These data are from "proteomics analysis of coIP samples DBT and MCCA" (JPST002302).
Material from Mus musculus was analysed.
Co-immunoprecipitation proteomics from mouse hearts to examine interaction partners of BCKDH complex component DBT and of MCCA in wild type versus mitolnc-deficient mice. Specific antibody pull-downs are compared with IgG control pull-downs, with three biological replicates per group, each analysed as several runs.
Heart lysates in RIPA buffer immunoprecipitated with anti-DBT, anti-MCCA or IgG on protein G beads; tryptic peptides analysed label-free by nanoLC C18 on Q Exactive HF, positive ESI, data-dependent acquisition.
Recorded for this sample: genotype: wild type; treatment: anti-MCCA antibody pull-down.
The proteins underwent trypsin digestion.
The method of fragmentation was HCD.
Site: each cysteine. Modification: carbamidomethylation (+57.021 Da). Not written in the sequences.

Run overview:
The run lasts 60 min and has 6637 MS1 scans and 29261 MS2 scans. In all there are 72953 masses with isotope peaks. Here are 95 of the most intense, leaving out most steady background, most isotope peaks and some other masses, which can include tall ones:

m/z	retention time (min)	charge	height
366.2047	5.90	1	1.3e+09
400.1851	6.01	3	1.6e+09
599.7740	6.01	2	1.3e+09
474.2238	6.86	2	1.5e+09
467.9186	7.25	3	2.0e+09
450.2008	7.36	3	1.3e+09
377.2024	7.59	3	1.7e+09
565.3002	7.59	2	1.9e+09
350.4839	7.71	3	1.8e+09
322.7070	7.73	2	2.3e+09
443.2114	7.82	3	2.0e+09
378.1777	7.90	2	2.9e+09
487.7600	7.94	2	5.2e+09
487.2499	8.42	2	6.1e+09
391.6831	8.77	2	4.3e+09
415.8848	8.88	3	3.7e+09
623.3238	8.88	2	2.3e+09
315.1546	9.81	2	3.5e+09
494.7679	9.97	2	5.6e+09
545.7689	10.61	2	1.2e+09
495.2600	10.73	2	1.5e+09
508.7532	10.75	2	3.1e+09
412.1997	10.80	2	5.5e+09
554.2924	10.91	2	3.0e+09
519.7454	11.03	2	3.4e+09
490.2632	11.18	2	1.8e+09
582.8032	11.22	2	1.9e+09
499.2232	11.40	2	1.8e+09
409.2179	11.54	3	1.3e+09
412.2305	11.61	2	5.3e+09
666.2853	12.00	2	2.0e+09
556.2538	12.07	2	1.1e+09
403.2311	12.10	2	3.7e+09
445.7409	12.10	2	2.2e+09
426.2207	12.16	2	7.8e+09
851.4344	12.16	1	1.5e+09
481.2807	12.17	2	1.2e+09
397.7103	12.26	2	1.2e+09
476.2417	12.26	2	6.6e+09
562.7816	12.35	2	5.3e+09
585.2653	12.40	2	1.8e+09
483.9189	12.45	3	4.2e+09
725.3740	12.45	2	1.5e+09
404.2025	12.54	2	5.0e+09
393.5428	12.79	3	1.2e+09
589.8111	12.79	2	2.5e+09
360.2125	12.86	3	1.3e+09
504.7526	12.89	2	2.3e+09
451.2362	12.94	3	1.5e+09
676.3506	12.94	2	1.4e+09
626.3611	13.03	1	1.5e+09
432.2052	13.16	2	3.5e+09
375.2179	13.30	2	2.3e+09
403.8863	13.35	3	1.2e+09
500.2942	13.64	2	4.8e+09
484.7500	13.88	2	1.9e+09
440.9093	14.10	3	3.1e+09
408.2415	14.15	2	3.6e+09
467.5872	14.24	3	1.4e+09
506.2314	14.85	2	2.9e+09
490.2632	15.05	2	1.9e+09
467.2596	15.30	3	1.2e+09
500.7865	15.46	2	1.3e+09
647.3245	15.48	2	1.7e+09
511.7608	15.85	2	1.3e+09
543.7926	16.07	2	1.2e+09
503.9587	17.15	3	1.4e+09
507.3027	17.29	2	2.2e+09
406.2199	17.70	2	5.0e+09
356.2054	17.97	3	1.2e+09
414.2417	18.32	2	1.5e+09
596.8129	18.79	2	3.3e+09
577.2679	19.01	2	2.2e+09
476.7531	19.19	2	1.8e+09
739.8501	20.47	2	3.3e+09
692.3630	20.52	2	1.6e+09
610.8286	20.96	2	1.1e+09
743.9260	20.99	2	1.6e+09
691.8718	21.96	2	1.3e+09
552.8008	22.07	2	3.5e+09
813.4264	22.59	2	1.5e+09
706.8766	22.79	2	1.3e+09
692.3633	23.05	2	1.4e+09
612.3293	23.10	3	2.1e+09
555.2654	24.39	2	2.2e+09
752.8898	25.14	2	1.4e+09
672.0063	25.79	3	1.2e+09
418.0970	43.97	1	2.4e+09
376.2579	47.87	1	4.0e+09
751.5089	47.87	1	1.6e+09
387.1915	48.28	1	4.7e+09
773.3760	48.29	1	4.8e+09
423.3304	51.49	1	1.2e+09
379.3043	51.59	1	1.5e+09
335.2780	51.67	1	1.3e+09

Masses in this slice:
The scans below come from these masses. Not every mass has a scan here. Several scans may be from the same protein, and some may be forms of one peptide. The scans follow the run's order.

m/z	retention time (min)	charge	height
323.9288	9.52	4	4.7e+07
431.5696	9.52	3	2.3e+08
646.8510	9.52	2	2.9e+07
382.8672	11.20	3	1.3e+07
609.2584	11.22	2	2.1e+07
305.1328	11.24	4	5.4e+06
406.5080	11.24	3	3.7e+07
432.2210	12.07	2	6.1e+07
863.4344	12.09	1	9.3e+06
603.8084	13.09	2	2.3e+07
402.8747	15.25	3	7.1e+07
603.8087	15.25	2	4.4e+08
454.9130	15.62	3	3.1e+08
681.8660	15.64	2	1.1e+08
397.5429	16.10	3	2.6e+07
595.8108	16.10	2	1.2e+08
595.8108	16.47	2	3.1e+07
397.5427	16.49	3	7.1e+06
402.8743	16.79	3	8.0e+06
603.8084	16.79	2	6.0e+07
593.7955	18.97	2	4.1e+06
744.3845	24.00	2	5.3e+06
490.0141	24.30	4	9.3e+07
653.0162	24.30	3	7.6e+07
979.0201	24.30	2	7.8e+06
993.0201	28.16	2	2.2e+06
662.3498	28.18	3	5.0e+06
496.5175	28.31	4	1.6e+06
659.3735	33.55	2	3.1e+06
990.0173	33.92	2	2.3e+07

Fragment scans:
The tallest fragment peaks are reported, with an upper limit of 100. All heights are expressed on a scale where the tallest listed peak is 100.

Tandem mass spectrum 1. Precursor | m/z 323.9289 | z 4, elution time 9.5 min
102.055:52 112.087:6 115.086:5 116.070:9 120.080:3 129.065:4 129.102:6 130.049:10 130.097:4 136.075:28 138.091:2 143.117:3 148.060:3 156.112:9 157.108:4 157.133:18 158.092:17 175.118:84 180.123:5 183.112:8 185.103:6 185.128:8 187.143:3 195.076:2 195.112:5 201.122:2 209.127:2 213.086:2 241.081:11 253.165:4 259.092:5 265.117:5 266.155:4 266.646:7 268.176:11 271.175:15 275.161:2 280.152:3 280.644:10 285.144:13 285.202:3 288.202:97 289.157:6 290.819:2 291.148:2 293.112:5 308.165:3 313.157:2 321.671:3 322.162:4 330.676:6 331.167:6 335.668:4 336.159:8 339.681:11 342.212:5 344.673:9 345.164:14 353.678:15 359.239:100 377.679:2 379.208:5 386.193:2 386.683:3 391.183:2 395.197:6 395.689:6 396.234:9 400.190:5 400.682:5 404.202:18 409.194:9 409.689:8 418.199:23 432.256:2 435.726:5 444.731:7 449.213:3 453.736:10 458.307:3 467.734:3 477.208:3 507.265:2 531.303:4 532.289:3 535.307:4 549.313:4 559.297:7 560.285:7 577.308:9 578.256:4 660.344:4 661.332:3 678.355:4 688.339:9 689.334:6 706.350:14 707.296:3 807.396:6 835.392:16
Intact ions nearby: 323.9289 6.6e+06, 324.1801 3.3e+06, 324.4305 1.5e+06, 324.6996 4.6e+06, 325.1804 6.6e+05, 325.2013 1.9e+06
Sequence: KRYEEEVALR (prob. 0.99)
Protein: Keratin, type II cuticular 87 (Krt87, Q6IMF0) (or a close relative)
Explained peaks: 175.118: y1, 288.202: y2, 359.239: y3, 180.123: y3++, 458.307: y4, 285.202: b2, 577.308: b4, 289.157: b4++, 706.350: b5, 353.678: b5++, 835.392: b6, 418.199: b6++, 467.734: b7++, 157.108: y1-H2O, 158.092: y1-NH3, 271.175: y2-NH3, 342.212: y3-NH3, 268.176: b2-NH3, 559.297: b4-H2O, 560.285: b4-NH3, 280.152: b4-H2O++, 280.644: b4-NH3++, 688.339: b5-H2O, 344.673: b5-H2O++, 345.164: b5-NH3++, 409.194: b6-H2O++, 409.689: b6-NH3++, 549.313: a4, 678.355: a5, 807.396: a6, 157.133: internal AL-CO, 185.128: internal AL, 241.081: internal EE-H2O, 259.092: internal EE, 265.117: internal YE-CO, 293.112: internal YE, 449.213: internal RYE, 578.256: internal RYEE, 102.055: imm. E, 112.087: imm. R-NH3, 136.075: imm. Y

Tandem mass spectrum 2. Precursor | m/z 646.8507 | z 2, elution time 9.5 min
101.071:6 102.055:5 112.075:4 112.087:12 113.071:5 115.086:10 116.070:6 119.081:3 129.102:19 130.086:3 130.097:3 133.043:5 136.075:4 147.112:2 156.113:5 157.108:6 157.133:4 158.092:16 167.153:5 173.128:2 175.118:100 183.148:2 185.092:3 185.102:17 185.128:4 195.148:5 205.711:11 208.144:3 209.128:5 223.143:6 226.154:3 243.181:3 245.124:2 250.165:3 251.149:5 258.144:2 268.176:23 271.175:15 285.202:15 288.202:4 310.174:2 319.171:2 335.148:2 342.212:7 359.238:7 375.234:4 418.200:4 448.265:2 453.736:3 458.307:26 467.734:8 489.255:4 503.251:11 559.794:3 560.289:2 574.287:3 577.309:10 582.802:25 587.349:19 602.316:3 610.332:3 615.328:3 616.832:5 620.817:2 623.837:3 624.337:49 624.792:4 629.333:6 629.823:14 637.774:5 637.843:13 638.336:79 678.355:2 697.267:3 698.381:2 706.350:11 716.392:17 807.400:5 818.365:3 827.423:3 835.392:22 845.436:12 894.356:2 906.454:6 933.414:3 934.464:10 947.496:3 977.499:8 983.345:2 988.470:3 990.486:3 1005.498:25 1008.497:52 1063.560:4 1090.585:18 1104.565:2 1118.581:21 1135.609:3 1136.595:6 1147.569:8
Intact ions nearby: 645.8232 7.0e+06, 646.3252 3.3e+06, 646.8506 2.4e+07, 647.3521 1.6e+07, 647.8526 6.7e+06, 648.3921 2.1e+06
The same neutral mass as scan 1, at another charge and at about the same time. Shared peaks include scan 1's b5, b6, b6++, b7++, y1, y2, y3 and y4.
Sequence: KRYEEEVALR (prob. 0.99)
Protein: Keratin, type II cuticular 87 (Krt87, Q6IMF0) (or a close relative)
Explained peaks: 175.118: y1, 288.202: y2, 359.238: y3, 458.307: y4, 587.349: y5, 716.392: y6, 845.436: y7, 1008.497: y8, 582.802: y9++, 285.202: b2, 448.265: b3, 577.309: b4, 706.350: b5, 835.392: b6, 418.200: b6++, 934.464: b7, 467.734: b7++, 1005.498: b8, 503.251: b8++, 1118.581: b9, 559.794: b9++, 157.108: y1-H2O, 158.092: y1-NH3, 271.175: y2-NH3, 342.212: y3-NH3, 698.381: y6-H2O, 827.423: y7-H2O, 990.486: y8-H2O, 1147.569: y9-NH3, 574.287: y9-NH3++, 268.176: b2-NH3, 818.365: b6-NH3, 988.470: b8-NH3, 678.355: a5, 807.400: a6, 977.499: a8, 1090.585: a9, 637.843: precursor-H2O++, 638.336: precursor-NH3++, 157.133: internal AL-CO, 185.128: internal AL, 102.055: imm. E, 112.087: imm. R-NH3, 136.075: imm. Y

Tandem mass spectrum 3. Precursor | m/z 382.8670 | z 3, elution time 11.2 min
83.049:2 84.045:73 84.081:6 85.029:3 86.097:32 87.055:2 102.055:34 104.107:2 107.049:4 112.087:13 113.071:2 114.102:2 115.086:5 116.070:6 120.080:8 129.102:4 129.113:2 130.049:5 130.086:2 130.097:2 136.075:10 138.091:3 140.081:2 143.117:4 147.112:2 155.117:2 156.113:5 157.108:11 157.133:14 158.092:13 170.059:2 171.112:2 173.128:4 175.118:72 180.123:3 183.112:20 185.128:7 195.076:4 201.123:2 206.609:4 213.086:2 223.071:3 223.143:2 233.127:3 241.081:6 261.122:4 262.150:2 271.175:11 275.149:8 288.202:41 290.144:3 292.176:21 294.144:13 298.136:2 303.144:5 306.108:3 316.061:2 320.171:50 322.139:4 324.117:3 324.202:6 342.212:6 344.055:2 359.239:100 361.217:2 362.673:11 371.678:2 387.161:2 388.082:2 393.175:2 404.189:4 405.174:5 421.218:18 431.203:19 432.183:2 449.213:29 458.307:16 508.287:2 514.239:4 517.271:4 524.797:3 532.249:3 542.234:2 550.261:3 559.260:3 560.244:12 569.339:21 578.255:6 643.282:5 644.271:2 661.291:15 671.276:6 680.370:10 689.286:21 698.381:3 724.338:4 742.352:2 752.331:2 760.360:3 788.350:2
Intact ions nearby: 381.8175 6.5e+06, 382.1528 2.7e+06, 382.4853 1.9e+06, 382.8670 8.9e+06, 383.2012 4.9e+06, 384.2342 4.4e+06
Compared with scan 1, this peptide measures about 146.11 Da lighter. Recurring here: scan 1's y1, y2, y3, y3++ and y4. Moved by the same mass: scan 1's b6 to 689.286 (b5 here).
Sequence: RYEEE[Dehydrated]VALR (prob. 0.50); alternatively RYEE[Dehydrated]EVALR (prob. 0.35)
Protein: Keratin, type II cuticular 87 (Krt87, Q6IMF0) (or a close relative)
Explained peaks, taking the likeliest candidate: 175.118: y1, 288.202: y2, 359.239: y3, 180.123: y3++, 458.307: y4, 569.339: y5, 698.381: y6, 320.171: b2, 449.213: b3, 578.255: b4, 689.286: b5, 788.350: b6, 157.108: y1-H2O, 158.092: y1-NH3, 271.175: y2-NH3, 342.212: y3-NH3, 680.370: y6-H2O, 303.144: b2-NH3, 431.203: b3-H2O, 432.183: b3-NH3, 560.244: b4-H2O, 671.276: b5-H2O, 129.113: a1, 292.176: a2, 421.218: a3, 550.261: a4, 661.291: a5, 760.360: a6, 143.117: internal VA-CO, 157.133: internal AL-CO, 171.112: internal VA, 185.128: internal AL, 213.086: internal EE[Dehydrated]-CO, 223.071: internal EE[Dehydrated]-H2O, 241.081: internal EE[Dehydrated], 84.045: imm. E-H2O, 86.097: imm. L/I, 102.055: imm. E, 112.087: imm. R-NH3, 136.075: imm. Y

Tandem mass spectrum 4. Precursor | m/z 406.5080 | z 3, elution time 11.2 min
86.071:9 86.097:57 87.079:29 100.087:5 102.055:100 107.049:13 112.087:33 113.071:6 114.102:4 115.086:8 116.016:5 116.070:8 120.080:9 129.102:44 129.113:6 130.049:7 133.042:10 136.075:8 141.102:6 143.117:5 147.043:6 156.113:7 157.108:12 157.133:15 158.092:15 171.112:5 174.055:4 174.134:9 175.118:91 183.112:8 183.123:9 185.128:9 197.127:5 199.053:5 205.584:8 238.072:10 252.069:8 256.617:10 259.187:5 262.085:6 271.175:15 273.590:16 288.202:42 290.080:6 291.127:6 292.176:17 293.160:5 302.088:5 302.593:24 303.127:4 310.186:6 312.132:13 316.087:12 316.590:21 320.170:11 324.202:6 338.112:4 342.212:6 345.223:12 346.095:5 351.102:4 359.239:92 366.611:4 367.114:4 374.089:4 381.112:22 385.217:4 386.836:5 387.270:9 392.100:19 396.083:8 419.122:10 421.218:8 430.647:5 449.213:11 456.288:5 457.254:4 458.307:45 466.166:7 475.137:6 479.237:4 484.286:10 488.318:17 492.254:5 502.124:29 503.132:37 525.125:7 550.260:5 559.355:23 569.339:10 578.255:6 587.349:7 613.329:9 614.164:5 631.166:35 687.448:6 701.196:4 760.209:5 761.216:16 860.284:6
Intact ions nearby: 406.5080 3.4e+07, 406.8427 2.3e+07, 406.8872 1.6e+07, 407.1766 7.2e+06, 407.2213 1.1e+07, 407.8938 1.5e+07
Relative to scan 1, the neutral mass is about 75.18 Da lighter. Recurring here: that scan's y1, y2, y3 and y4. Moved by the same mass, divided by the ion's charge: scan 1's b4 to 502.124 (b3 here), b5 to 631.166 (b4 here), b5++ to 316.087 (b4++ here), b6 to 760.209 (b5 here).
Sequence: RYEEEVALR with an iron(III) ion in place of three protons (+52.911 Da) (unlocalised) (prob. 0.90)
Protein: Keratin, type II cuticular 87 (Krt87, Q6IMF0) (or a close relative)
Explained peaks: 175.118: y1, 288.202: y2, 359.239: y3, 458.307: y4, 587.349: y5, 320.170: b2, 502.124: b3, 631.166: b4, 316.087: b4++, 760.209: b5, 157.108: y1-H2O, 158.092: y1-NH3, 271.175: y2-NH3, 342.212: y3-NH3, 569.339: y5-H2O, 129.113: a1, 292.176: a2, 86.097: imm. L/I, 102.055: imm. E, 112.087: imm. R-NH3, 136.075: imm. Y

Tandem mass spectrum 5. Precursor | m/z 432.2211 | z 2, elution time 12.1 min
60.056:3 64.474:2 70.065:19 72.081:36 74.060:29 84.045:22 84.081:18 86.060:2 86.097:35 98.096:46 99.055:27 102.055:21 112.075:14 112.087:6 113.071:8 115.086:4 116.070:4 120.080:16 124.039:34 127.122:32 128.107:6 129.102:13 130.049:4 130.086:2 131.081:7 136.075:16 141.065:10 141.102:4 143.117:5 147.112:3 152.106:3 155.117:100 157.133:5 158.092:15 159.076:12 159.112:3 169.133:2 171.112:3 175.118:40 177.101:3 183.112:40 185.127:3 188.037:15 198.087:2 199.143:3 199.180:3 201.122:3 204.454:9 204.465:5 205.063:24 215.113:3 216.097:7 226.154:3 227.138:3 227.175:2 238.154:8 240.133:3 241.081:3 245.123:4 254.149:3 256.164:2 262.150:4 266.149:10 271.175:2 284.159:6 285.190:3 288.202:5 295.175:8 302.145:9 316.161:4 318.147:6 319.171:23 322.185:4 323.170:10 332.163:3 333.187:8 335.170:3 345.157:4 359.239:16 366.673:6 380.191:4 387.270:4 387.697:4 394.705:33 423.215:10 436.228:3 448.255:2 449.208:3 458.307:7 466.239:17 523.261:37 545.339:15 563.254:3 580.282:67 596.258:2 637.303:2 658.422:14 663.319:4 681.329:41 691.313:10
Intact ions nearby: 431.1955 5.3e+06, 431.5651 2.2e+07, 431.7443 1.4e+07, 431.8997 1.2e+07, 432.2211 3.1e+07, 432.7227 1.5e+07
Sequence: [Delta:H(2)C(2)]-GLSGGFGSR (prob. 0.85)
Protein: Keratin, type II cuticular 87 (Krt87, Q6IMF0) (or a close relative)
Explained peaks: 175.118: y1, 262.150: y2, 319.171: y3, 466.239: y4, 523.261: y5, 580.282: y6, 84.045: b1, 284.159: b3, 158.092: y1-NH3, 245.123: y2-NH3, 302.145: y3-NH3, 449.208: y4-NH3, 563.254: y6-NH3, 266.149: b3-H2O, 323.170: b4-H2O, 380.191: b5-H2O, 169.133: a2, 256.164: a3, 423.215: precursor-H2O++, 86.097: imm. L/I, 112.087: imm. R-NH3, 120.080: imm. F

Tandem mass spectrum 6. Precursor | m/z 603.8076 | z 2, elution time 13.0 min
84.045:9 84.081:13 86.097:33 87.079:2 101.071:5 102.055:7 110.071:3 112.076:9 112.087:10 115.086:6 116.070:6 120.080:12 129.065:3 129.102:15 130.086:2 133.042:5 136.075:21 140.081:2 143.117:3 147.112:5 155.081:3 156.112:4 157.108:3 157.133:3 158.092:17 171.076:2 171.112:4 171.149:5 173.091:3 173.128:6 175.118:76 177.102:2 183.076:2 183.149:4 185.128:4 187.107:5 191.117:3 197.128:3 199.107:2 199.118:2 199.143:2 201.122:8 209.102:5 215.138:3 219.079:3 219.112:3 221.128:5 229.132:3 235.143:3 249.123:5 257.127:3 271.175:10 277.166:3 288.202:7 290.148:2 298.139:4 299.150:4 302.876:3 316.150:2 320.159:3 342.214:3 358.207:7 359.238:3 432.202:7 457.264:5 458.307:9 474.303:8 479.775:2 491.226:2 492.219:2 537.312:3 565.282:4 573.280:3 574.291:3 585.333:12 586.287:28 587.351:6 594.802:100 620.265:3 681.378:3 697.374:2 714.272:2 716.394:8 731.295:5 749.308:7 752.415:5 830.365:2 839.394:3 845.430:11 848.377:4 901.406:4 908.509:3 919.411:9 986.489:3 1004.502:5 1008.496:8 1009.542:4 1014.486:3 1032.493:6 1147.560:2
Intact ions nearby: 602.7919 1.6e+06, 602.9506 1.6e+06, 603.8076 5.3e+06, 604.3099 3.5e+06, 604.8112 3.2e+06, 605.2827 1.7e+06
Relative to scan 4, this peptide measures about 10.90 Da lighter. The peaks in common include scan 4's y1, y2, y3, y4 and y5. Moved by the same mass: scan 4's b3 to 491.226, b4 to 620.265, b5 to 749.308.
Sequence: [Acetyl]-RYEEEVALR (prob. 0.80)
Protein: Keratin, type II cuticular 87 (Krt87, Q6IMF0) (or a close relative), if the peptide is right
Explained peaks: 175.118: y1, 288.202: y2, 359.238: y3, 458.307: y4, 587.351: y5, 716.394: y6, 845.430: y7, 1008.496: y8, 199.118: b1, 491.226: b3, 620.265: b4, 749.308: b5, 848.377: b6, 919.411: b7, 1032.493: b8, 157.108: y1-H2O, 158.092: y1-NH3, 271.175: y2-NH3, 342.214: y3-NH3, 731.295: b5-H2O, 830.365: b6-H2O, 901.406: b7-H2O, 1014.486: b8-H2O, 1004.502: a8, 594.802: precursor-H2O++, 143.117: internal VA-CO, 157.133: internal AL-CO, 171.112: internal VA, 185.128: internal AL, 84.045: imm. E-H2O, 86.097: imm. L/I, 102.055: imm. E, 112.087: imm. R-NH3, 136.075: imm. Y

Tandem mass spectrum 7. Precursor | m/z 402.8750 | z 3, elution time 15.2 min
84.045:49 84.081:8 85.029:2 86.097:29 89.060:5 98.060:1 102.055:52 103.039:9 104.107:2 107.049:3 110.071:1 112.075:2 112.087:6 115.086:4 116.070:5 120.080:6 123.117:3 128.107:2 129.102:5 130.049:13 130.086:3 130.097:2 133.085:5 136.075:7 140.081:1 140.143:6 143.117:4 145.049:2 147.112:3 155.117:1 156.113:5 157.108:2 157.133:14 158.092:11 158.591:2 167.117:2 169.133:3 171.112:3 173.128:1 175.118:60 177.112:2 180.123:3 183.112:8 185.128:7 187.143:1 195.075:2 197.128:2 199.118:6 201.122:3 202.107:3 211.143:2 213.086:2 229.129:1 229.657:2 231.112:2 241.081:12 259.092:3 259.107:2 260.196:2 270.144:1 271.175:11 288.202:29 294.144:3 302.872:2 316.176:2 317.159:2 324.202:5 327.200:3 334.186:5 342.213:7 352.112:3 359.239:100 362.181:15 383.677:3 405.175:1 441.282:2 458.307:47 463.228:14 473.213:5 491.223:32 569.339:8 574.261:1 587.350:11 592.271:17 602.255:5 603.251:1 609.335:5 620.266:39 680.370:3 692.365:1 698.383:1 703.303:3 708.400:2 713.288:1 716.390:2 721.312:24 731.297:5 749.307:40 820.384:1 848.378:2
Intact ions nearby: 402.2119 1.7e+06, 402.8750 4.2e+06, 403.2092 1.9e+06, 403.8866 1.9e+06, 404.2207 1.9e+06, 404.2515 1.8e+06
Against scan 4, the neutral mass is about 10.90 Da lighter. Shared peaks include scan 4's y1, y2, y3, y4 and y5. Moved by the same mass: scan 4's b3 to 491.223, b4 to 620.266, b5 to 749.307.
Sequence: [Acetyl]-RYEEEVALR (prob. 0.90)
Protein: Keratin, type II cuticular 87 (Krt87, Q6IMF0) (or a close relative)
Explained peaks: 175.118: y1, 288.202: y2, 359.239: y3, 180.123: y3++, 458.307: y4, 229.657: y4++, 587.350: y5, 716.390: y6, 199.118: b1, 362.181: b2, 491.223: b3, 620.266: b4, 749.307: b5, 848.378: b6, 157.108: y1-H2O, 158.092: y1-NH3, 271.175: y2-NH3, 342.213: y3-NH3, 441.282: y4-NH3, 569.339: y5-H2O, 698.383: y6-H2O, 473.213: b3-H2O, 602.255: b4-H2O, 731.297: b5-H2O, 334.186: a2, 463.228: a3, 592.271: a4, 721.312: a5, 820.384: a6, 143.117: internal VA-CO, 157.133: internal AL-CO, 171.112: internal VA, 185.128: internal AL, 241.081: internal EE-H2O, 259.092: internal EE, 84.045: imm. E-H2O, 86.097: imm. L/I, 102.055: imm. E, 112.087: imm. R-NH3, 136.075: imm. Y

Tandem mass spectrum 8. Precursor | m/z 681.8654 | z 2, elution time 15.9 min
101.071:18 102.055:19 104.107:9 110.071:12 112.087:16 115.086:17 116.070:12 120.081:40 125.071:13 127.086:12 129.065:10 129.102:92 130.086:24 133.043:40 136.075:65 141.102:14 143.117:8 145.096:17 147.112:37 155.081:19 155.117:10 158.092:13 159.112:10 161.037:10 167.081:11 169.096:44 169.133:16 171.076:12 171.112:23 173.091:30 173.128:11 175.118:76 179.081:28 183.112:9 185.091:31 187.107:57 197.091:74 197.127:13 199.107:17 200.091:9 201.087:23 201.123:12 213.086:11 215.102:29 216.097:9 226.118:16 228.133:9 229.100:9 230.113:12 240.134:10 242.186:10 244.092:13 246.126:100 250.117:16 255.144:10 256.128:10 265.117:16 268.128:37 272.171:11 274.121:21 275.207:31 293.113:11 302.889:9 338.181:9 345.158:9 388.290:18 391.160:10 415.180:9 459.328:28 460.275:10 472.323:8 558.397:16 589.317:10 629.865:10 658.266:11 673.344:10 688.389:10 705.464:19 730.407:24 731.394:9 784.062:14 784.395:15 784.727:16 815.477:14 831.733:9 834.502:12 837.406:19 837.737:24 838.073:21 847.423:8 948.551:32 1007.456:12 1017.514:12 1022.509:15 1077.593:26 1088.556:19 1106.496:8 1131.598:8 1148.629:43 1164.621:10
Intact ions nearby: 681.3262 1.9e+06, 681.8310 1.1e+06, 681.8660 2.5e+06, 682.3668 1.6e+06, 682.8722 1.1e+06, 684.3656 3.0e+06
Sequence: [Delta:H(2)C(2)]-ATSENEFVALKK (prob. 0.85)
Protein: Keratin, type II cuticular 87 (Krt87, Q6IMF0) (or a close relative)
Explained peaks: 147.112: y1, 275.207: y2, 388.290: y3, 459.328: y4, 558.397: y5, 705.464: y6, 834.502: y7, 948.551: y8, 1077.593: y9, 1164.621: y10, 199.107: b2, 415.180: b4, 658.266: b6, 129.102: y1-H2O, 130.086: y1-NH3, 268.128: b3-H2O, 171.112: a2, 391.160: internal NEF, 102.055: imm. E, 120.081: imm. F

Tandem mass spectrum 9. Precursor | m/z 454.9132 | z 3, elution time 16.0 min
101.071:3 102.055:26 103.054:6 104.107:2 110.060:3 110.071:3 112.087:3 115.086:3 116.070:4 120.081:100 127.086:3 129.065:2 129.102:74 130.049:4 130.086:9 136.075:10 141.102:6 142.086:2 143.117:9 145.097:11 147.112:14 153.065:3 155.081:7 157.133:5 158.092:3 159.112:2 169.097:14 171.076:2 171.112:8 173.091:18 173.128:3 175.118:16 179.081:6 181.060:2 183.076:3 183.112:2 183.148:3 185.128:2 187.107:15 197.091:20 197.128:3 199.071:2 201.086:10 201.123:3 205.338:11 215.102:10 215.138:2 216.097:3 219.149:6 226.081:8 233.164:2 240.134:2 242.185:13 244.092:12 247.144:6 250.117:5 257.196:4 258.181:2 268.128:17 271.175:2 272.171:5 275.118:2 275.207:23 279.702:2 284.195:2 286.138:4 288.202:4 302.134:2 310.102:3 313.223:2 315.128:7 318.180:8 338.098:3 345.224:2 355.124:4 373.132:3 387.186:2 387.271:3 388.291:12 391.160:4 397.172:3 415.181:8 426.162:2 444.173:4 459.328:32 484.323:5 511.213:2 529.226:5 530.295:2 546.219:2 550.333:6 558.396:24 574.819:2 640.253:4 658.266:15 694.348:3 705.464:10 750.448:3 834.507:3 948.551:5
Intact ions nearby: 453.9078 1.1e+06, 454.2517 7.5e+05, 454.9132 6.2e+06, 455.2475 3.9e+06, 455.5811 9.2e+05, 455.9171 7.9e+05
The same neutral mass as scan 8, in a different charge state and at about the same time. The peaks in common include that scan's y1, y2, y3, y4, y5, y6, y7 and y8.
Sequence: [Delta:H(2)C(2)]-ATSENEFVALKK (prob. 0.55)
Protein: Keratin, type II cuticular 87 (Krt87, Q6IMF0) (or a close relative), if the peptide is right
Explained peaks: 147.112: y1, 275.207: y2, 388.291: y3, 459.328: y4, 558.396: y5, 279.702: y5++, 705.464: y6, 834.507: y7, 948.551: y8, 286.138: b3, 415.181: b4, 529.226: b5, 658.266: b6, 129.102: y1-H2O, 130.086: y1-NH3, 257.196: y2-H2O, 258.181: y2-NH3, 530.295: y9-H2O++, 268.128: b3-H2O, 397.172: b4-H2O, 511.213: b5-H2O, 640.253: b6-H2O, 171.112: a2, 387.186: a4, 284.195: internal VAL, 313.223: internal ALK, 318.180: internal FVA, 355.124: internal ENE-H2O, 373.132: internal ENE, 391.160: internal NEF, 102.055: imm. E, 120.081: imm. F

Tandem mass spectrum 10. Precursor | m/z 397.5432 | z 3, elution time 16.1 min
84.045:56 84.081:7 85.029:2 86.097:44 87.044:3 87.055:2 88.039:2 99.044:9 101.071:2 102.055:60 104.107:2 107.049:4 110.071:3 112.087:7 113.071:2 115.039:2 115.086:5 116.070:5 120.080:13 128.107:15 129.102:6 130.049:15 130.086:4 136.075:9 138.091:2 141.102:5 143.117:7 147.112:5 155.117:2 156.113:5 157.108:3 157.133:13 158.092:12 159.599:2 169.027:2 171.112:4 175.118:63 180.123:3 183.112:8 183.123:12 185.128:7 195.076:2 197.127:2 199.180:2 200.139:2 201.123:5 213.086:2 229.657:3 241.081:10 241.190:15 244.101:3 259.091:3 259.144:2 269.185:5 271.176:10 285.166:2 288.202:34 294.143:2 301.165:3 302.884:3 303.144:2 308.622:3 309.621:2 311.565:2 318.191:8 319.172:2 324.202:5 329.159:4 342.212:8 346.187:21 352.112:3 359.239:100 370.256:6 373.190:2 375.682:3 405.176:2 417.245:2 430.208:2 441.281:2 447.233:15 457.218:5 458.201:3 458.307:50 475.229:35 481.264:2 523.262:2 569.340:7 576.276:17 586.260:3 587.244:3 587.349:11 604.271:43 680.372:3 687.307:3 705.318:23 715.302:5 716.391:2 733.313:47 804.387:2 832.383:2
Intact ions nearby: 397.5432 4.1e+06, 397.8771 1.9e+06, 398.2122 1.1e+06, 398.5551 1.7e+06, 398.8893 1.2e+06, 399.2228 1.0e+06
Compared with scan 7, this peptide measures about 16.00 Da lighter. Recurring here: that scan's y1, y2, y3, y3++, y4, y4++, y5 and y6. Moved by the same mass: that scan's b1 to 183.123, b2 to 346.187, b3 to 475.229, b4 to 604.271, b5 to 733.313.
Sequence: [Delta:H(2)C(2)]-RYEEEVALR (prob. 0.90)
Protein: Keratin, type II cuticular 87 (Krt87, Q6IMF0) (or a close relative)
Explained peaks: 175.118: y1, 288.202: y2, 359.239: y3, 180.123: y3++, 458.307: y4, 229.657: y4++, 587.349: y5, 716.391: y6, 183.123: b1, 346.187: b2, 475.229: b3, 604.271: b4, 733.313: b5, 832.383: b6, 157.108: y1-H2O, 158.092: y1-NH3, 271.176: y2-NH3, 342.212: y3-NH3, 441.281: y4-NH3, 569.340: y5-H2O, 329.159: b2-NH3, 457.218: b3-H2O, 458.201: b3-NH3, 586.260: b4-H2O, 587.244: b4-NH3, 715.302: b5-H2O, 318.191: a2, 447.233: a3, 576.276: a4, 705.318: a5, 804.387: a6, 143.117: internal VA-CO, 157.133: internal AL-CO, 171.112: internal VA, 185.128: internal AL, 241.081: internal EE-H2O, 259.091: internal EE, 84.045: imm. E-H2O, 86.097: imm. L/I, 102.055: imm. E, 112.087: imm. R-NH3, 136.075: imm. Y

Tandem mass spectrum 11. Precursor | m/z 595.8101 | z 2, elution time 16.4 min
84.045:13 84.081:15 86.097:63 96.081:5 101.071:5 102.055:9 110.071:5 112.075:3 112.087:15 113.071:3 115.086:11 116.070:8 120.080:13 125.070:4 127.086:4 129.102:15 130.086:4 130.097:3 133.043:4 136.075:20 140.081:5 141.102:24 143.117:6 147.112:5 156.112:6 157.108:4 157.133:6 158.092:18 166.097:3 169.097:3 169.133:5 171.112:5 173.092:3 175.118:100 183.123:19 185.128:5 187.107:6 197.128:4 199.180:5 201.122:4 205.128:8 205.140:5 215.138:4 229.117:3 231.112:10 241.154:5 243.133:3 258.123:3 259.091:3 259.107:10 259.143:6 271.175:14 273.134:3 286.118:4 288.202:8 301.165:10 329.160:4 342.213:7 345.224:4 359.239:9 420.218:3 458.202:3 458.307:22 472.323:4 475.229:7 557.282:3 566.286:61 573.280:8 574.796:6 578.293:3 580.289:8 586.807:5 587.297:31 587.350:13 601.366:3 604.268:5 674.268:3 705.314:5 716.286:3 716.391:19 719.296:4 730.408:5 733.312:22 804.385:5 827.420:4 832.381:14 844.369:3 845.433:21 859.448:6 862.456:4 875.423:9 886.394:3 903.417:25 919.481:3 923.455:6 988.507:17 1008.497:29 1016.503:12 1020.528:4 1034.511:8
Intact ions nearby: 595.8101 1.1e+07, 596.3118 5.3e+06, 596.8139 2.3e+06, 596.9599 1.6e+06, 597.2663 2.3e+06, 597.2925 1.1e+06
The same neutral mass as scan 10, at another charge and at about the same time. Recurring here: that scan's b5, b6, y1, y2, y3, y4, y5 and y6.
Sequence: [Delta:H(2)C(2)]-RYEEEVALR (prob. 0.85)
Protein: Keratin, type II cuticular 87 (Krt87, Q6IMF0) (or a close relative)
Explained peaks: 175.118: y1, 288.202: y2, 359.239: y3, 458.307: y4, 587.350: y5, 716.391: y6, 845.433: y7, 1008.497: y8, 183.123: b1, 475.229: b3, 604.268: b4, 733.312: b5, 832.381: b6, 903.417: b7, 1016.503: b8, 157.108: y1-H2O, 158.092: y1-NH3, 271.175: y2-NH3, 342.213: y3-NH3, 827.420: y7-H2O, 329.160: b2-NH3, 458.202: b3-NH3, 716.286: b5-NH3, 886.394: b7-NH3, 705.314: a5, 804.385: a6, 875.423: a7, 988.507: a8, 586.807: precursor-H2O++, 587.297: precursor-NH3++, 143.117: internal VA-CO, 157.133: internal AL-CO, 171.112: internal VA, 185.128: internal AL, 201.122: internal EV-CO, 229.117: internal EV, 259.091: internal EE, 84.045: imm. E-H2O, 86.097: imm. L/I, 102.055: imm. E, 112.087: imm. R-NH3, 136.075: imm. Y

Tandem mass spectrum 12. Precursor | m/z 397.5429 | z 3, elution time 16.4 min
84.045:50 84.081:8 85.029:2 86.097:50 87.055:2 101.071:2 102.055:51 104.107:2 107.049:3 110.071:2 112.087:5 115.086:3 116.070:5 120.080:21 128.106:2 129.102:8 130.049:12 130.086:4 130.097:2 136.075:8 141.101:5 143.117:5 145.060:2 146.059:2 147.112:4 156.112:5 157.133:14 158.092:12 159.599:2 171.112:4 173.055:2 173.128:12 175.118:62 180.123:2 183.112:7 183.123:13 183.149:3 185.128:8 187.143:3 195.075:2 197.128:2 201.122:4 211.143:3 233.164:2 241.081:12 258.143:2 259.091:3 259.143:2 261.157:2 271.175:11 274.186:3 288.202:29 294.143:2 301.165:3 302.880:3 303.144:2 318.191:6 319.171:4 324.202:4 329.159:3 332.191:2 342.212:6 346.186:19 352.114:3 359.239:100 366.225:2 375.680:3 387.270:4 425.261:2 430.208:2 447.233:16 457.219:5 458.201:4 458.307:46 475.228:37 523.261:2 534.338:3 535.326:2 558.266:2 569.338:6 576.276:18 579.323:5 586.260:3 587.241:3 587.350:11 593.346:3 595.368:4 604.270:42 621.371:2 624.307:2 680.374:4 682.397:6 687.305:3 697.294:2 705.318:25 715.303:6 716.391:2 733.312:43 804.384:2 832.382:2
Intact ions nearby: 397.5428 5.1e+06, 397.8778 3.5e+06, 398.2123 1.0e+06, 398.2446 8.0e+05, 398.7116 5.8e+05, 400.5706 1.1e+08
Same precursor as scan 10 and at about the same time. Recurring here: scan 10's b6, y1, y2, y3, y3++, y4, y5 and y6.
Sequence: [Delta:H(2)C(2)]-RYEEEVALR (prob. 0.90)
Protein: Keratin, type II cuticular 87 (Krt87, Q6IMF0) (or a close relative)
Explained peaks: 175.118: y1, 288.202: y2, 359.239: y3, 180.123: y3++, 458.307: y4, 587.350: y5, 716.391: y6, 183.123: b1, 346.186: b2, 475.228: b3, 604.270: b4, 733.312: b5, 832.382: b6, 158.092: y1-NH3, 271.175: y2-NH3, 342.212: y3-NH3, 569.338: y5-H2O, 329.159: b2-NH3, 457.219: b3-H2O, 458.201: b3-NH3, 586.260: b4-H2O, 587.241: b4-NH3, 715.303: b5-H2O, 318.191: a2, 447.233: a3, 576.276: a4, 705.318: a5, 804.384: a6, 143.117: internal VA-CO, 157.133: internal AL-CO, 171.112: internal VA, 185.128: internal AL, 241.081: internal EE-H2O, 259.091: internal EE, 84.045: imm. E-H2O, 86.097: imm. L/I, 102.055: imm. E, 112.087: imm. R-NH3, 136.075: imm. Y

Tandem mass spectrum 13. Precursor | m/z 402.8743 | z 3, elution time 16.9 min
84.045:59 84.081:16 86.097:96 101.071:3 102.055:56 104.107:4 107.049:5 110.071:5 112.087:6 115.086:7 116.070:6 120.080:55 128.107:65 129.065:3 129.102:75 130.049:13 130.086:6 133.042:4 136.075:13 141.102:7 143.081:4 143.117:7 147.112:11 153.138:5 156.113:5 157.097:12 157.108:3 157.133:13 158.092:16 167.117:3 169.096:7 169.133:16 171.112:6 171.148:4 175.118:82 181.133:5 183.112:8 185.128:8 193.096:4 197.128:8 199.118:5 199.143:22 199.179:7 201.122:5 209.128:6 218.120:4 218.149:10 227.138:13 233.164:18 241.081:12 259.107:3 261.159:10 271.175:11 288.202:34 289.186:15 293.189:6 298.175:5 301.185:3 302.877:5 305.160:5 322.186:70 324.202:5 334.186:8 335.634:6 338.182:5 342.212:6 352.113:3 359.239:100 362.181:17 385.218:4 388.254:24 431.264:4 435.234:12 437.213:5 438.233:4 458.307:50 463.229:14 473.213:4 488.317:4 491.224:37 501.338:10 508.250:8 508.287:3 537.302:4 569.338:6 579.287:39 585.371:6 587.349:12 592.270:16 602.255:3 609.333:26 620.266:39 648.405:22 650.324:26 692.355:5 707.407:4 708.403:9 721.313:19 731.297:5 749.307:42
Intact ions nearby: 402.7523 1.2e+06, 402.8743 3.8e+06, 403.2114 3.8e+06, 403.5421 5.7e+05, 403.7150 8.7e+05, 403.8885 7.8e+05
Same precursor as scan 7, but 2 min later. Shared peaks include scan 7's b3, b4, b5, y1, y2, y3, y4 and y5.
Sequence: [Acetyl]-RYEEEVALR (prob. 0.85)
Protein: Keratin, type II cuticular 87 (Krt87, Q6IMF0) (or a close relative)
Explained peaks: 175.118: y1, 288.202: y2, 359.239: y3, 458.307: y4, 587.349: y5, 199.118: b1, 362.181: b2, 491.224: b3, 620.266: b4, 749.307: b5, 157.108: y1-H2O, 158.092: y1-NH3, 271.175: y2-NH3, 342.212: y3-NH3, 569.338: y5-H2O, 473.213: b3-H2O, 602.255: b4-H2O, 731.297: b5-H2O, 334.186: a2, 463.229: a3, 592.270: a4, 721.313: a5, 84.045: imm. E-H2O, 86.097: imm. L/I, 102.055: imm. E, 112.087: imm. R-NH3, 136.075: imm. Y

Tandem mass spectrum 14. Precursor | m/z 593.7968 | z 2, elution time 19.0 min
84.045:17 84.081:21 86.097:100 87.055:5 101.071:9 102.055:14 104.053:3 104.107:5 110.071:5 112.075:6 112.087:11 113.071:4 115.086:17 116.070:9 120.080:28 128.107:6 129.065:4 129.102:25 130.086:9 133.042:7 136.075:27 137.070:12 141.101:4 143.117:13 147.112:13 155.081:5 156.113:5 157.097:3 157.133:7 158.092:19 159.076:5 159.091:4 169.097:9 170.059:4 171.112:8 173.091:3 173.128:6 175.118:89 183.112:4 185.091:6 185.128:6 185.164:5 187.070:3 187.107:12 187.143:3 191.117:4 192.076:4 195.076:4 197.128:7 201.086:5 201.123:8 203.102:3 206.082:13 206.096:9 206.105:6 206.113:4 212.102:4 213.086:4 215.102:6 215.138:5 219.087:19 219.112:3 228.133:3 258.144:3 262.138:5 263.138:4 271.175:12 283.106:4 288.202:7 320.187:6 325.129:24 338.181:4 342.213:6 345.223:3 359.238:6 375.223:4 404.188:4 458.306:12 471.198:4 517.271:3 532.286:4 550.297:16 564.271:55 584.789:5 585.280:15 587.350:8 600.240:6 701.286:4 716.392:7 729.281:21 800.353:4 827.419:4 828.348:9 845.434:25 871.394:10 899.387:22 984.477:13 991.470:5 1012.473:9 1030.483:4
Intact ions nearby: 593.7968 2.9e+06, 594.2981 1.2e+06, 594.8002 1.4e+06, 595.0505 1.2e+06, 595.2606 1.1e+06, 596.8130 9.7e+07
Relative to scan 11, the neutral mass is about 4.03 Da lighter. The peaks in common include scan 11's y1, y2, y3, y4, y5 and y6. Moved by the same mass: scan 11's b3 to 471.198, b4 to 600.240, b5 to 729.281, b6 to 828.348, b7 to 899.387.
Sequence: RYEEEVALR + a sodium ion in place of a proton (+21.982 Da) (site open) (prob. 0.90)
Protein: Keratin, type II cuticular 87 (Krt87, Q6IMF0) (or a close relative)
Explained peaks: 175.118: y1, 288.202: y2, 359.238: y3, 458.306: y4, 587.350: y5, 716.392: y6, 1030.483: y8, 471.198: b3, 600.240: b4, 729.281: b5, 828.348: b6, 899.387: b7, 1012.473: b8, 158.092: y1-NH3, 271.175: y2-NH3, 342.213: y3-NH3, 701.286: a5, 800.353: a6, 871.394: a7, 984.477: a8, 584.789: precursor-H2O++, 585.280: precursor-NH3++, 84.045: imm. E-H2O, 86.097: imm. L/I, 102.055: imm. E, 112.087: imm. R-NH3, 136.075: imm. Y

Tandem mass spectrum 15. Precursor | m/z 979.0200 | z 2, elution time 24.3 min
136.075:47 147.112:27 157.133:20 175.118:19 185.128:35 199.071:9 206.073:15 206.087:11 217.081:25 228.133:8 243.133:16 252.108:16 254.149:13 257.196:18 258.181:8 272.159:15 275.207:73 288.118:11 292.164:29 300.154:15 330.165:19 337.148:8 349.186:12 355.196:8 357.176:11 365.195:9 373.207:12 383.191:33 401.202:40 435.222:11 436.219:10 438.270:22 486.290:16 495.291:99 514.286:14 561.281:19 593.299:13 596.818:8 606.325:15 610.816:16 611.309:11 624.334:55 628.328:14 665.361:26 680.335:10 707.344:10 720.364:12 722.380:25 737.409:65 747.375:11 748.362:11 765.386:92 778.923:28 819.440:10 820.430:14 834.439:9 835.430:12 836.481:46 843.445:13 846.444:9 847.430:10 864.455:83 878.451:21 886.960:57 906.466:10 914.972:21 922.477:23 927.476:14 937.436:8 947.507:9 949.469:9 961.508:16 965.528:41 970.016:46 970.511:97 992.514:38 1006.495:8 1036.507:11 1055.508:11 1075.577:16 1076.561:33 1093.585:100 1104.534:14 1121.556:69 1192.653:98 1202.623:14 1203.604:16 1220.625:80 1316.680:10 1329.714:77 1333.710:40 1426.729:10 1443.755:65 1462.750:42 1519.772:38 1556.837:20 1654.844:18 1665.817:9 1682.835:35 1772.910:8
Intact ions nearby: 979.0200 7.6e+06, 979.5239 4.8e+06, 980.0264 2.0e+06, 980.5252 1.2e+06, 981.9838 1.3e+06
Sequence: LASELNHVQEVLEGYKK (prob. 0.99)
Explained peaks: 147.112: y1, 275.207: y2, 438.270: y3, 495.291: y4, 624.334: y5, 836.481: y7, 965.528: y8, 1093.585: y9, 1192.653: y10, 1329.714: y11, 665.361: y11++, 1443.755: y12, 722.380: y12++, 1556.837: y13, 778.923: y13++, 843.445: y14++, 1772.910: y15, 886.960: y15++, 922.477: y16++, 185.128: b2, 272.159: b3, 401.202: b4, 514.286: b5, 628.328: b6, 765.386: b7, 864.455: b8, 992.514: b9, 1121.556: b10, 561.281: b10++, 1220.625: b11, 610.816: b11++, 1333.710: b12, 1462.750: b13, 1519.772: b14, 1682.835: b15, 257.196: y2-H2O, 258.181: y2-NH3, 606.325: y5-H2O, 1075.577: y9-H2O, 1076.561: y9-NH3, 1426.729: y12-NH3, 834.439: y14-H2O++, 878.451: y15-NH3++, 254.149: b3-H2O, 383.191: b4-H2O, 747.375: b7-H2O, 748.362: b7-NH3, 846.444: b8-H2O, 847.430: b8-NH3, 1104.534: b10-NH3, 1202.623: b11-H2O, 1203.604: b11-NH3, 1316.680: b12-NH3, 1665.817: b15-NH3, 157.133: a2, 373.207: a4, 486.290: a5, 1654.844: a15, 970.016: precursor-H2O++, 970.511: precursor-NH3++, 199.071: internal SE-H2O, 217.081: internal SE, 228.133: internal LN, 243.133: internal EL, 252.108: internal NH, 288.118: internal ASE, 292.164: internal YK, 300.154: internal LEG, 330.165: internal SEL, 349.186: internal GYK, 357.176: internal ELN, 365.195: internal LNH, 136.075: imm. Y

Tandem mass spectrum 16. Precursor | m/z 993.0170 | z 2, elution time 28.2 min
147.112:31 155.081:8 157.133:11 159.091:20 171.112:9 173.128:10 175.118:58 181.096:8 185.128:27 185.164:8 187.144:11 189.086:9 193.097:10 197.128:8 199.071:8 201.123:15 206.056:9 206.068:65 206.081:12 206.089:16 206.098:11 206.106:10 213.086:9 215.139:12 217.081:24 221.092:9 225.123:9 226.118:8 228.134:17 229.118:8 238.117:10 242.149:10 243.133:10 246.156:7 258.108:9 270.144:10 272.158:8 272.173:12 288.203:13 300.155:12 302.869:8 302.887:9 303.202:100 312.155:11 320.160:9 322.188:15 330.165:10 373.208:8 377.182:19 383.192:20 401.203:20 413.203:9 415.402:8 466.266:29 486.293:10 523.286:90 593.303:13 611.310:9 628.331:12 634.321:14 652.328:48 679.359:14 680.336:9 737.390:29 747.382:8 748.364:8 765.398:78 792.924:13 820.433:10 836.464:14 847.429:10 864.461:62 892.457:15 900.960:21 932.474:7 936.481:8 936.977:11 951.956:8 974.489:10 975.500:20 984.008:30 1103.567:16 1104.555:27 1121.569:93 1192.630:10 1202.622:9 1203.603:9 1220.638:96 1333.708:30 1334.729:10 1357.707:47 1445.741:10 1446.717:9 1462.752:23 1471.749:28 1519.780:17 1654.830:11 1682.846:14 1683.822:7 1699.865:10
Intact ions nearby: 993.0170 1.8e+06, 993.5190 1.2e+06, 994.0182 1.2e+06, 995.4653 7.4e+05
Compared with scan 15, this peptide measures about 27.99 Da heavier. The peaks in common include that scan's b8, b10, b11, b12, b13, b14, b15 and y1. Moved by the same mass: that scan's y2 to 303.202, y3 to 466.266, y4 to 523.286, y5 to 652.328, y11 to 1357.707.
Sequence: LASELNHVQEVLEGYK[Formyl]K (prob. 0.90)
Explained peaks: 147.112: y1, 303.202: y2, 466.266: y3, 523.286: y4, 652.328: y5, 1357.707: y11, 679.359: y11++, 1471.749: y12, 792.924: y13++, 900.960: y15++, 936.481: y16++, 185.128: b2, 272.158: b3, 401.203: b4, 628.331: b6, 765.398: b7, 864.461: b8, 1121.569: b10, 1220.638: b11, 1333.708: b12, 1462.752: b13, 1519.780: b14, 1682.846: b15, 634.321: y5-H2O, 1104.555: y9-NH3, 892.457: y15-NH3++, 383.192: b4-H2O, 611.310: b6-NH3, 747.382: b7-H2O, 748.364: b7-NH3, 847.429: b8-NH3, 974.489: b9-H2O, 975.500: b9-NH3, 1103.567: b10-H2O, 1202.622: b11-H2O, 1203.603: b11-NH3, 1445.741: b13-NH3, 157.133: a2, 373.208: a4, 737.390: a7, 836.464: a8, 1192.630: a11, 984.008: precursor-H2O++, 189.086: internal SE-CO, 193.097: internal GY-CO, 199.071: internal SE-H2O, 201.123: internal EV-CO, 215.139: internal EL-CO, 217.081: internal SE, 221.092: internal GY, 225.123: internal EL-H2O, 228.134: internal LN, 229.118: internal EV, 243.133: internal EL, 258.108: internal QE, 300.155: internal LEG, 312.155: internal SEL-H2O, 320.160: internal YK[Formyl], 330.165: internal SEL, 377.182: internal GYK[Formyl], 936.977: y16++ iso1

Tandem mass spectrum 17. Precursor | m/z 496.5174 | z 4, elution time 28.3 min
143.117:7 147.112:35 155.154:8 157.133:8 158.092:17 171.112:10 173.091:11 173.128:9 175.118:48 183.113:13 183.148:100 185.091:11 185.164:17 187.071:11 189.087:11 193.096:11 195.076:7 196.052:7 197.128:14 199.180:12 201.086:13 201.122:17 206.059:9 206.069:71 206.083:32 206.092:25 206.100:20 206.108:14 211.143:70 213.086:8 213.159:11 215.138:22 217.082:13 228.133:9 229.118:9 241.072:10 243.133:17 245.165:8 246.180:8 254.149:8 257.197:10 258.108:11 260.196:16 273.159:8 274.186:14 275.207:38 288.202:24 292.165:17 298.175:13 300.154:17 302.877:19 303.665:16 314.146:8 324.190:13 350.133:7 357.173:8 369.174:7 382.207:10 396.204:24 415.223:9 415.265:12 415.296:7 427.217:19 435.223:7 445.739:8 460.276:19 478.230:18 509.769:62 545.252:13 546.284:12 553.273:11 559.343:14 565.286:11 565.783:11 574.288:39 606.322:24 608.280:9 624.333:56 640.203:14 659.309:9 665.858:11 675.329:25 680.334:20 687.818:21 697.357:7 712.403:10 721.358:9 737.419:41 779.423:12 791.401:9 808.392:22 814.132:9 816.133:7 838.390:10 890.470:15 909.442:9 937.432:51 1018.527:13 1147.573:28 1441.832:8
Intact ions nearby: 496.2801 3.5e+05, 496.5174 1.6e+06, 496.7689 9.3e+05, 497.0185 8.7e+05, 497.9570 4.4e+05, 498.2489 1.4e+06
Relative to scan 15, this peptide measures about 26.02 Da heavier. Recurring here: that scan's y1, y2 and y5. Shifted by that mass: scan 15's b2 to 211.143, b3 to 298.175, b4 to 427.217, b7 to 791.401, b8 to 890.470.
Sequence: [Delta:H(2)C(2)]-LASELNHVQEVLEGYKK (prob. 0.85)
Explained peaks: 147.112: y1, 275.207: y2, 624.333: y5, 737.419: y6, 211.143: b2, 298.175: b3, 427.217: b4, 791.401: b7, 396.204: b7++, 890.470: b8, 445.739: b8++, 1018.527: b9, 509.769: b9++, 1147.573: b10, 574.288: b10++, 257.197: y2-H2O, 606.322: y5-H2O, 303.665: y5-H2O++, 565.286: b10-H2O++, 183.148: a2, 300.154: internal LEG, 350.133: internal EGY, 357.173: internal ELN, 478.230: internal EGYK, 565.783: b10-H2O++ iso1

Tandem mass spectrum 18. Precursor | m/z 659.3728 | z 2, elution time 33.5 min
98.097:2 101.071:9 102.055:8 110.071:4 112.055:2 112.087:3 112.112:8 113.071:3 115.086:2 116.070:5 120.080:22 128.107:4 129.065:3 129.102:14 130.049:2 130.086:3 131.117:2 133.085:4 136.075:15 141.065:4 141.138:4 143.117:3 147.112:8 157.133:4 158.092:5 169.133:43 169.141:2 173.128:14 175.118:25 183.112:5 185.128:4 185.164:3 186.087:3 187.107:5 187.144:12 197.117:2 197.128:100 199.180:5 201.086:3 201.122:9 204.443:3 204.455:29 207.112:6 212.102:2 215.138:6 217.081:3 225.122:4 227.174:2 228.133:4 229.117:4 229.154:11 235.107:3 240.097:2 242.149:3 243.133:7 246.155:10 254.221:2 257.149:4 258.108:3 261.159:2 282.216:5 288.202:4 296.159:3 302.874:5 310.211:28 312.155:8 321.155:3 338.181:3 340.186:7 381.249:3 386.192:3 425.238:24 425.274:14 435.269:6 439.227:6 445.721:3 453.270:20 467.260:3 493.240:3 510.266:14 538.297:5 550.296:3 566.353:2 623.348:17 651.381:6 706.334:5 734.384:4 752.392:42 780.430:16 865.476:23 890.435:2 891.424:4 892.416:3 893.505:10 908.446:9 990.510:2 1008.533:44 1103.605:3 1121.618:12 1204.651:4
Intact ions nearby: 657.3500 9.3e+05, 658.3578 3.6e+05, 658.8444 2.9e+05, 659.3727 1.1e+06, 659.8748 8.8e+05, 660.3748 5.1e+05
Sequence: [Delta:H(2)C(2)]-LGLDVEIITYR (prob. 0.70)
Protein: Keratin, type II cuticular 87 (Krt87, Q6IMF0) (or a close relative), if the peptide is right
Explained peaks: 175.118: y1, 338.181: y2, 439.227: y3, 893.505: y7, 1008.533: y8, 1121.618: y9, 197.128: b2, 310.211: b3, 425.238: b4, 158.092: y1-NH3, 321.155: y2-NH3, 1103.605: y9-H2O, 112.112: a1, 169.133: a2, 282.216: a3, 102.055: imm. E, 112.087: imm. R-NH3, 136.075: imm. Y

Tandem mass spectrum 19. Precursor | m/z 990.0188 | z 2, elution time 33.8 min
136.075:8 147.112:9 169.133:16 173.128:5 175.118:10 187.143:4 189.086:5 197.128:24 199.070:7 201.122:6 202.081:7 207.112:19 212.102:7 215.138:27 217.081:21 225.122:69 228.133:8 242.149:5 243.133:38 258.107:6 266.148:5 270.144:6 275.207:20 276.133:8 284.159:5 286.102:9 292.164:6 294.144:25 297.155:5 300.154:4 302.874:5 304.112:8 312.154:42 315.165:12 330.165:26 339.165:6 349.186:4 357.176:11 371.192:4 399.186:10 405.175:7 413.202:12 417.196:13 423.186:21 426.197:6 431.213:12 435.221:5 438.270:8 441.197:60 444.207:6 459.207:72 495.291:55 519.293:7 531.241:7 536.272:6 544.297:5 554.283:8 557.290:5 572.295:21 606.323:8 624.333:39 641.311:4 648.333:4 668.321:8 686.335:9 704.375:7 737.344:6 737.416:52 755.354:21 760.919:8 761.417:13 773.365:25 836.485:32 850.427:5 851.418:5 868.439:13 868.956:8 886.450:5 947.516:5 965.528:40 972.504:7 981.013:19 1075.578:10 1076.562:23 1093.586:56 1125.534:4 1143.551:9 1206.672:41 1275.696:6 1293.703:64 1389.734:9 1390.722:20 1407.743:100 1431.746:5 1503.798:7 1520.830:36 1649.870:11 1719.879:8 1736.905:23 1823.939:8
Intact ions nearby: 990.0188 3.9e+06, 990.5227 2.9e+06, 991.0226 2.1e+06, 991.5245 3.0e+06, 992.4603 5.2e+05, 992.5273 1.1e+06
Sequence: not identified

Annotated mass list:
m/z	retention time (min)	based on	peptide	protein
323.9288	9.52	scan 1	KRYEEEVALR	Krt87 (or a close relative)
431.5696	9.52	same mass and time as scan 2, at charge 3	KRYEEEVALR	Krt87 (or a close relative)
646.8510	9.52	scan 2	KRYEEEVALR	Krt87 (or a close relative)
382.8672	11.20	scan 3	RYEEE[Dehydrated]VALR (site uncertain)	Krt87 (or a close relative)
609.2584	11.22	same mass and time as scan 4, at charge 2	RYEEEVALR, carrying an iron(III) ion in place of three protons (+52.911 Da) at an undetermined site	Krt87 (or a close relative)
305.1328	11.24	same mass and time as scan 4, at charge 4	RYEEEVALR, carrying an iron(III) ion in place of three protons (+52.911 Da) at an undetermined site	Krt87 (or a close relative)
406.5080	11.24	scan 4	RYEEEVALR + an iron(III) ion in place of three protons (+52.911 Da) (site open)	Krt87 (or a close relative)
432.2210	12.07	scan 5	[Delta:H(2)C(2)]-GLSGGFGSR	Krt87 (or a close relative)
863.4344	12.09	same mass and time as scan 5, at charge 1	[Delta:H(2)C(2)]-GLSGGFGSR	Krt87 (or a close relative)
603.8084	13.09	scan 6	[Acetyl]-RYEEEVALR (uncertain)	Krt87 (or a close relative), if the peptide is right
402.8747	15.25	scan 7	[Acetyl]-RYEEEVALR	Krt87 (or a close relative)
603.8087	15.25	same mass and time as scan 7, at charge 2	[Acetyl]-RYEEEVALR	Krt87 (or a close relative)
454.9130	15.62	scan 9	[Delta:H(2)C(2)]-ATSENEFVALKK (uncertain)	Krt87 (or a close relative), if the peptide is right
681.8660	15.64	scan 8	[Delta:H(2)C(2)]-ATSENEFVALKK	Krt87 (or a close relative)
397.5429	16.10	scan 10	[Delta:H(2)C(2)]-RYEEEVALR	Krt87 (or a close relative)
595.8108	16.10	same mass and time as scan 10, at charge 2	[Delta:H(2)C(2)]-RYEEEVALR	Krt87 (or a close relative)
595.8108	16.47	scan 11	[Delta:H(2)C(2)]-RYEEEVALR	Krt87 (or a close relative)
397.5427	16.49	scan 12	[Delta:H(2)C(2)]-RYEEEVALR	Krt87 (or a close relative)
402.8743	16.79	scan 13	[Acetyl]-RYEEEVALR	Krt87 (or a close relative)
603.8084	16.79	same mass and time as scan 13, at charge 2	[Acetyl]-RYEEEVALR	Krt87 (or a close relative)
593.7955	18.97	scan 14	RYEEEVALR + a sodium ion in place of a proton (+21.982 Da) (site open)	Krt87 (or a close relative)
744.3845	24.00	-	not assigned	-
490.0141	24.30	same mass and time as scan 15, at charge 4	LASELNHVQEVLEGYKK	-
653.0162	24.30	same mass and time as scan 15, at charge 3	LASELNHVQEVLEGYKK	-
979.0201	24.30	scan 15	LASELNHVQEVLEGYKK	-
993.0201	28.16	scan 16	LASELNHVQEVLEGYK[Formyl]K	-
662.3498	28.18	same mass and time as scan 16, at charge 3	LASELNHVQEVLEGYK[Formyl]K	-
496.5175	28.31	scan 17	[Delta:H(2)C(2)]-LASELNHVQEVLEGYKK	-
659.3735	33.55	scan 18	[Delta:H(2)C(2)]-LGLDVEIITYR (uncertain)	Krt87 (or a close relative), if the peptide is right
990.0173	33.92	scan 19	not assigned	-

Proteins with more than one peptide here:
- Scans 1, 2, 3, 4, 5, 7, 8, 10, 11, 12, 13 and 14: 4 peptides of Keratin, type II cuticular 87 (Krt87, Q6IMF0). These scans cover residues 45-53 and 197-218 of its 495 residues. 1 of the peptides could also come from a close relative. Scans 6, 9 and 18 may belong here too.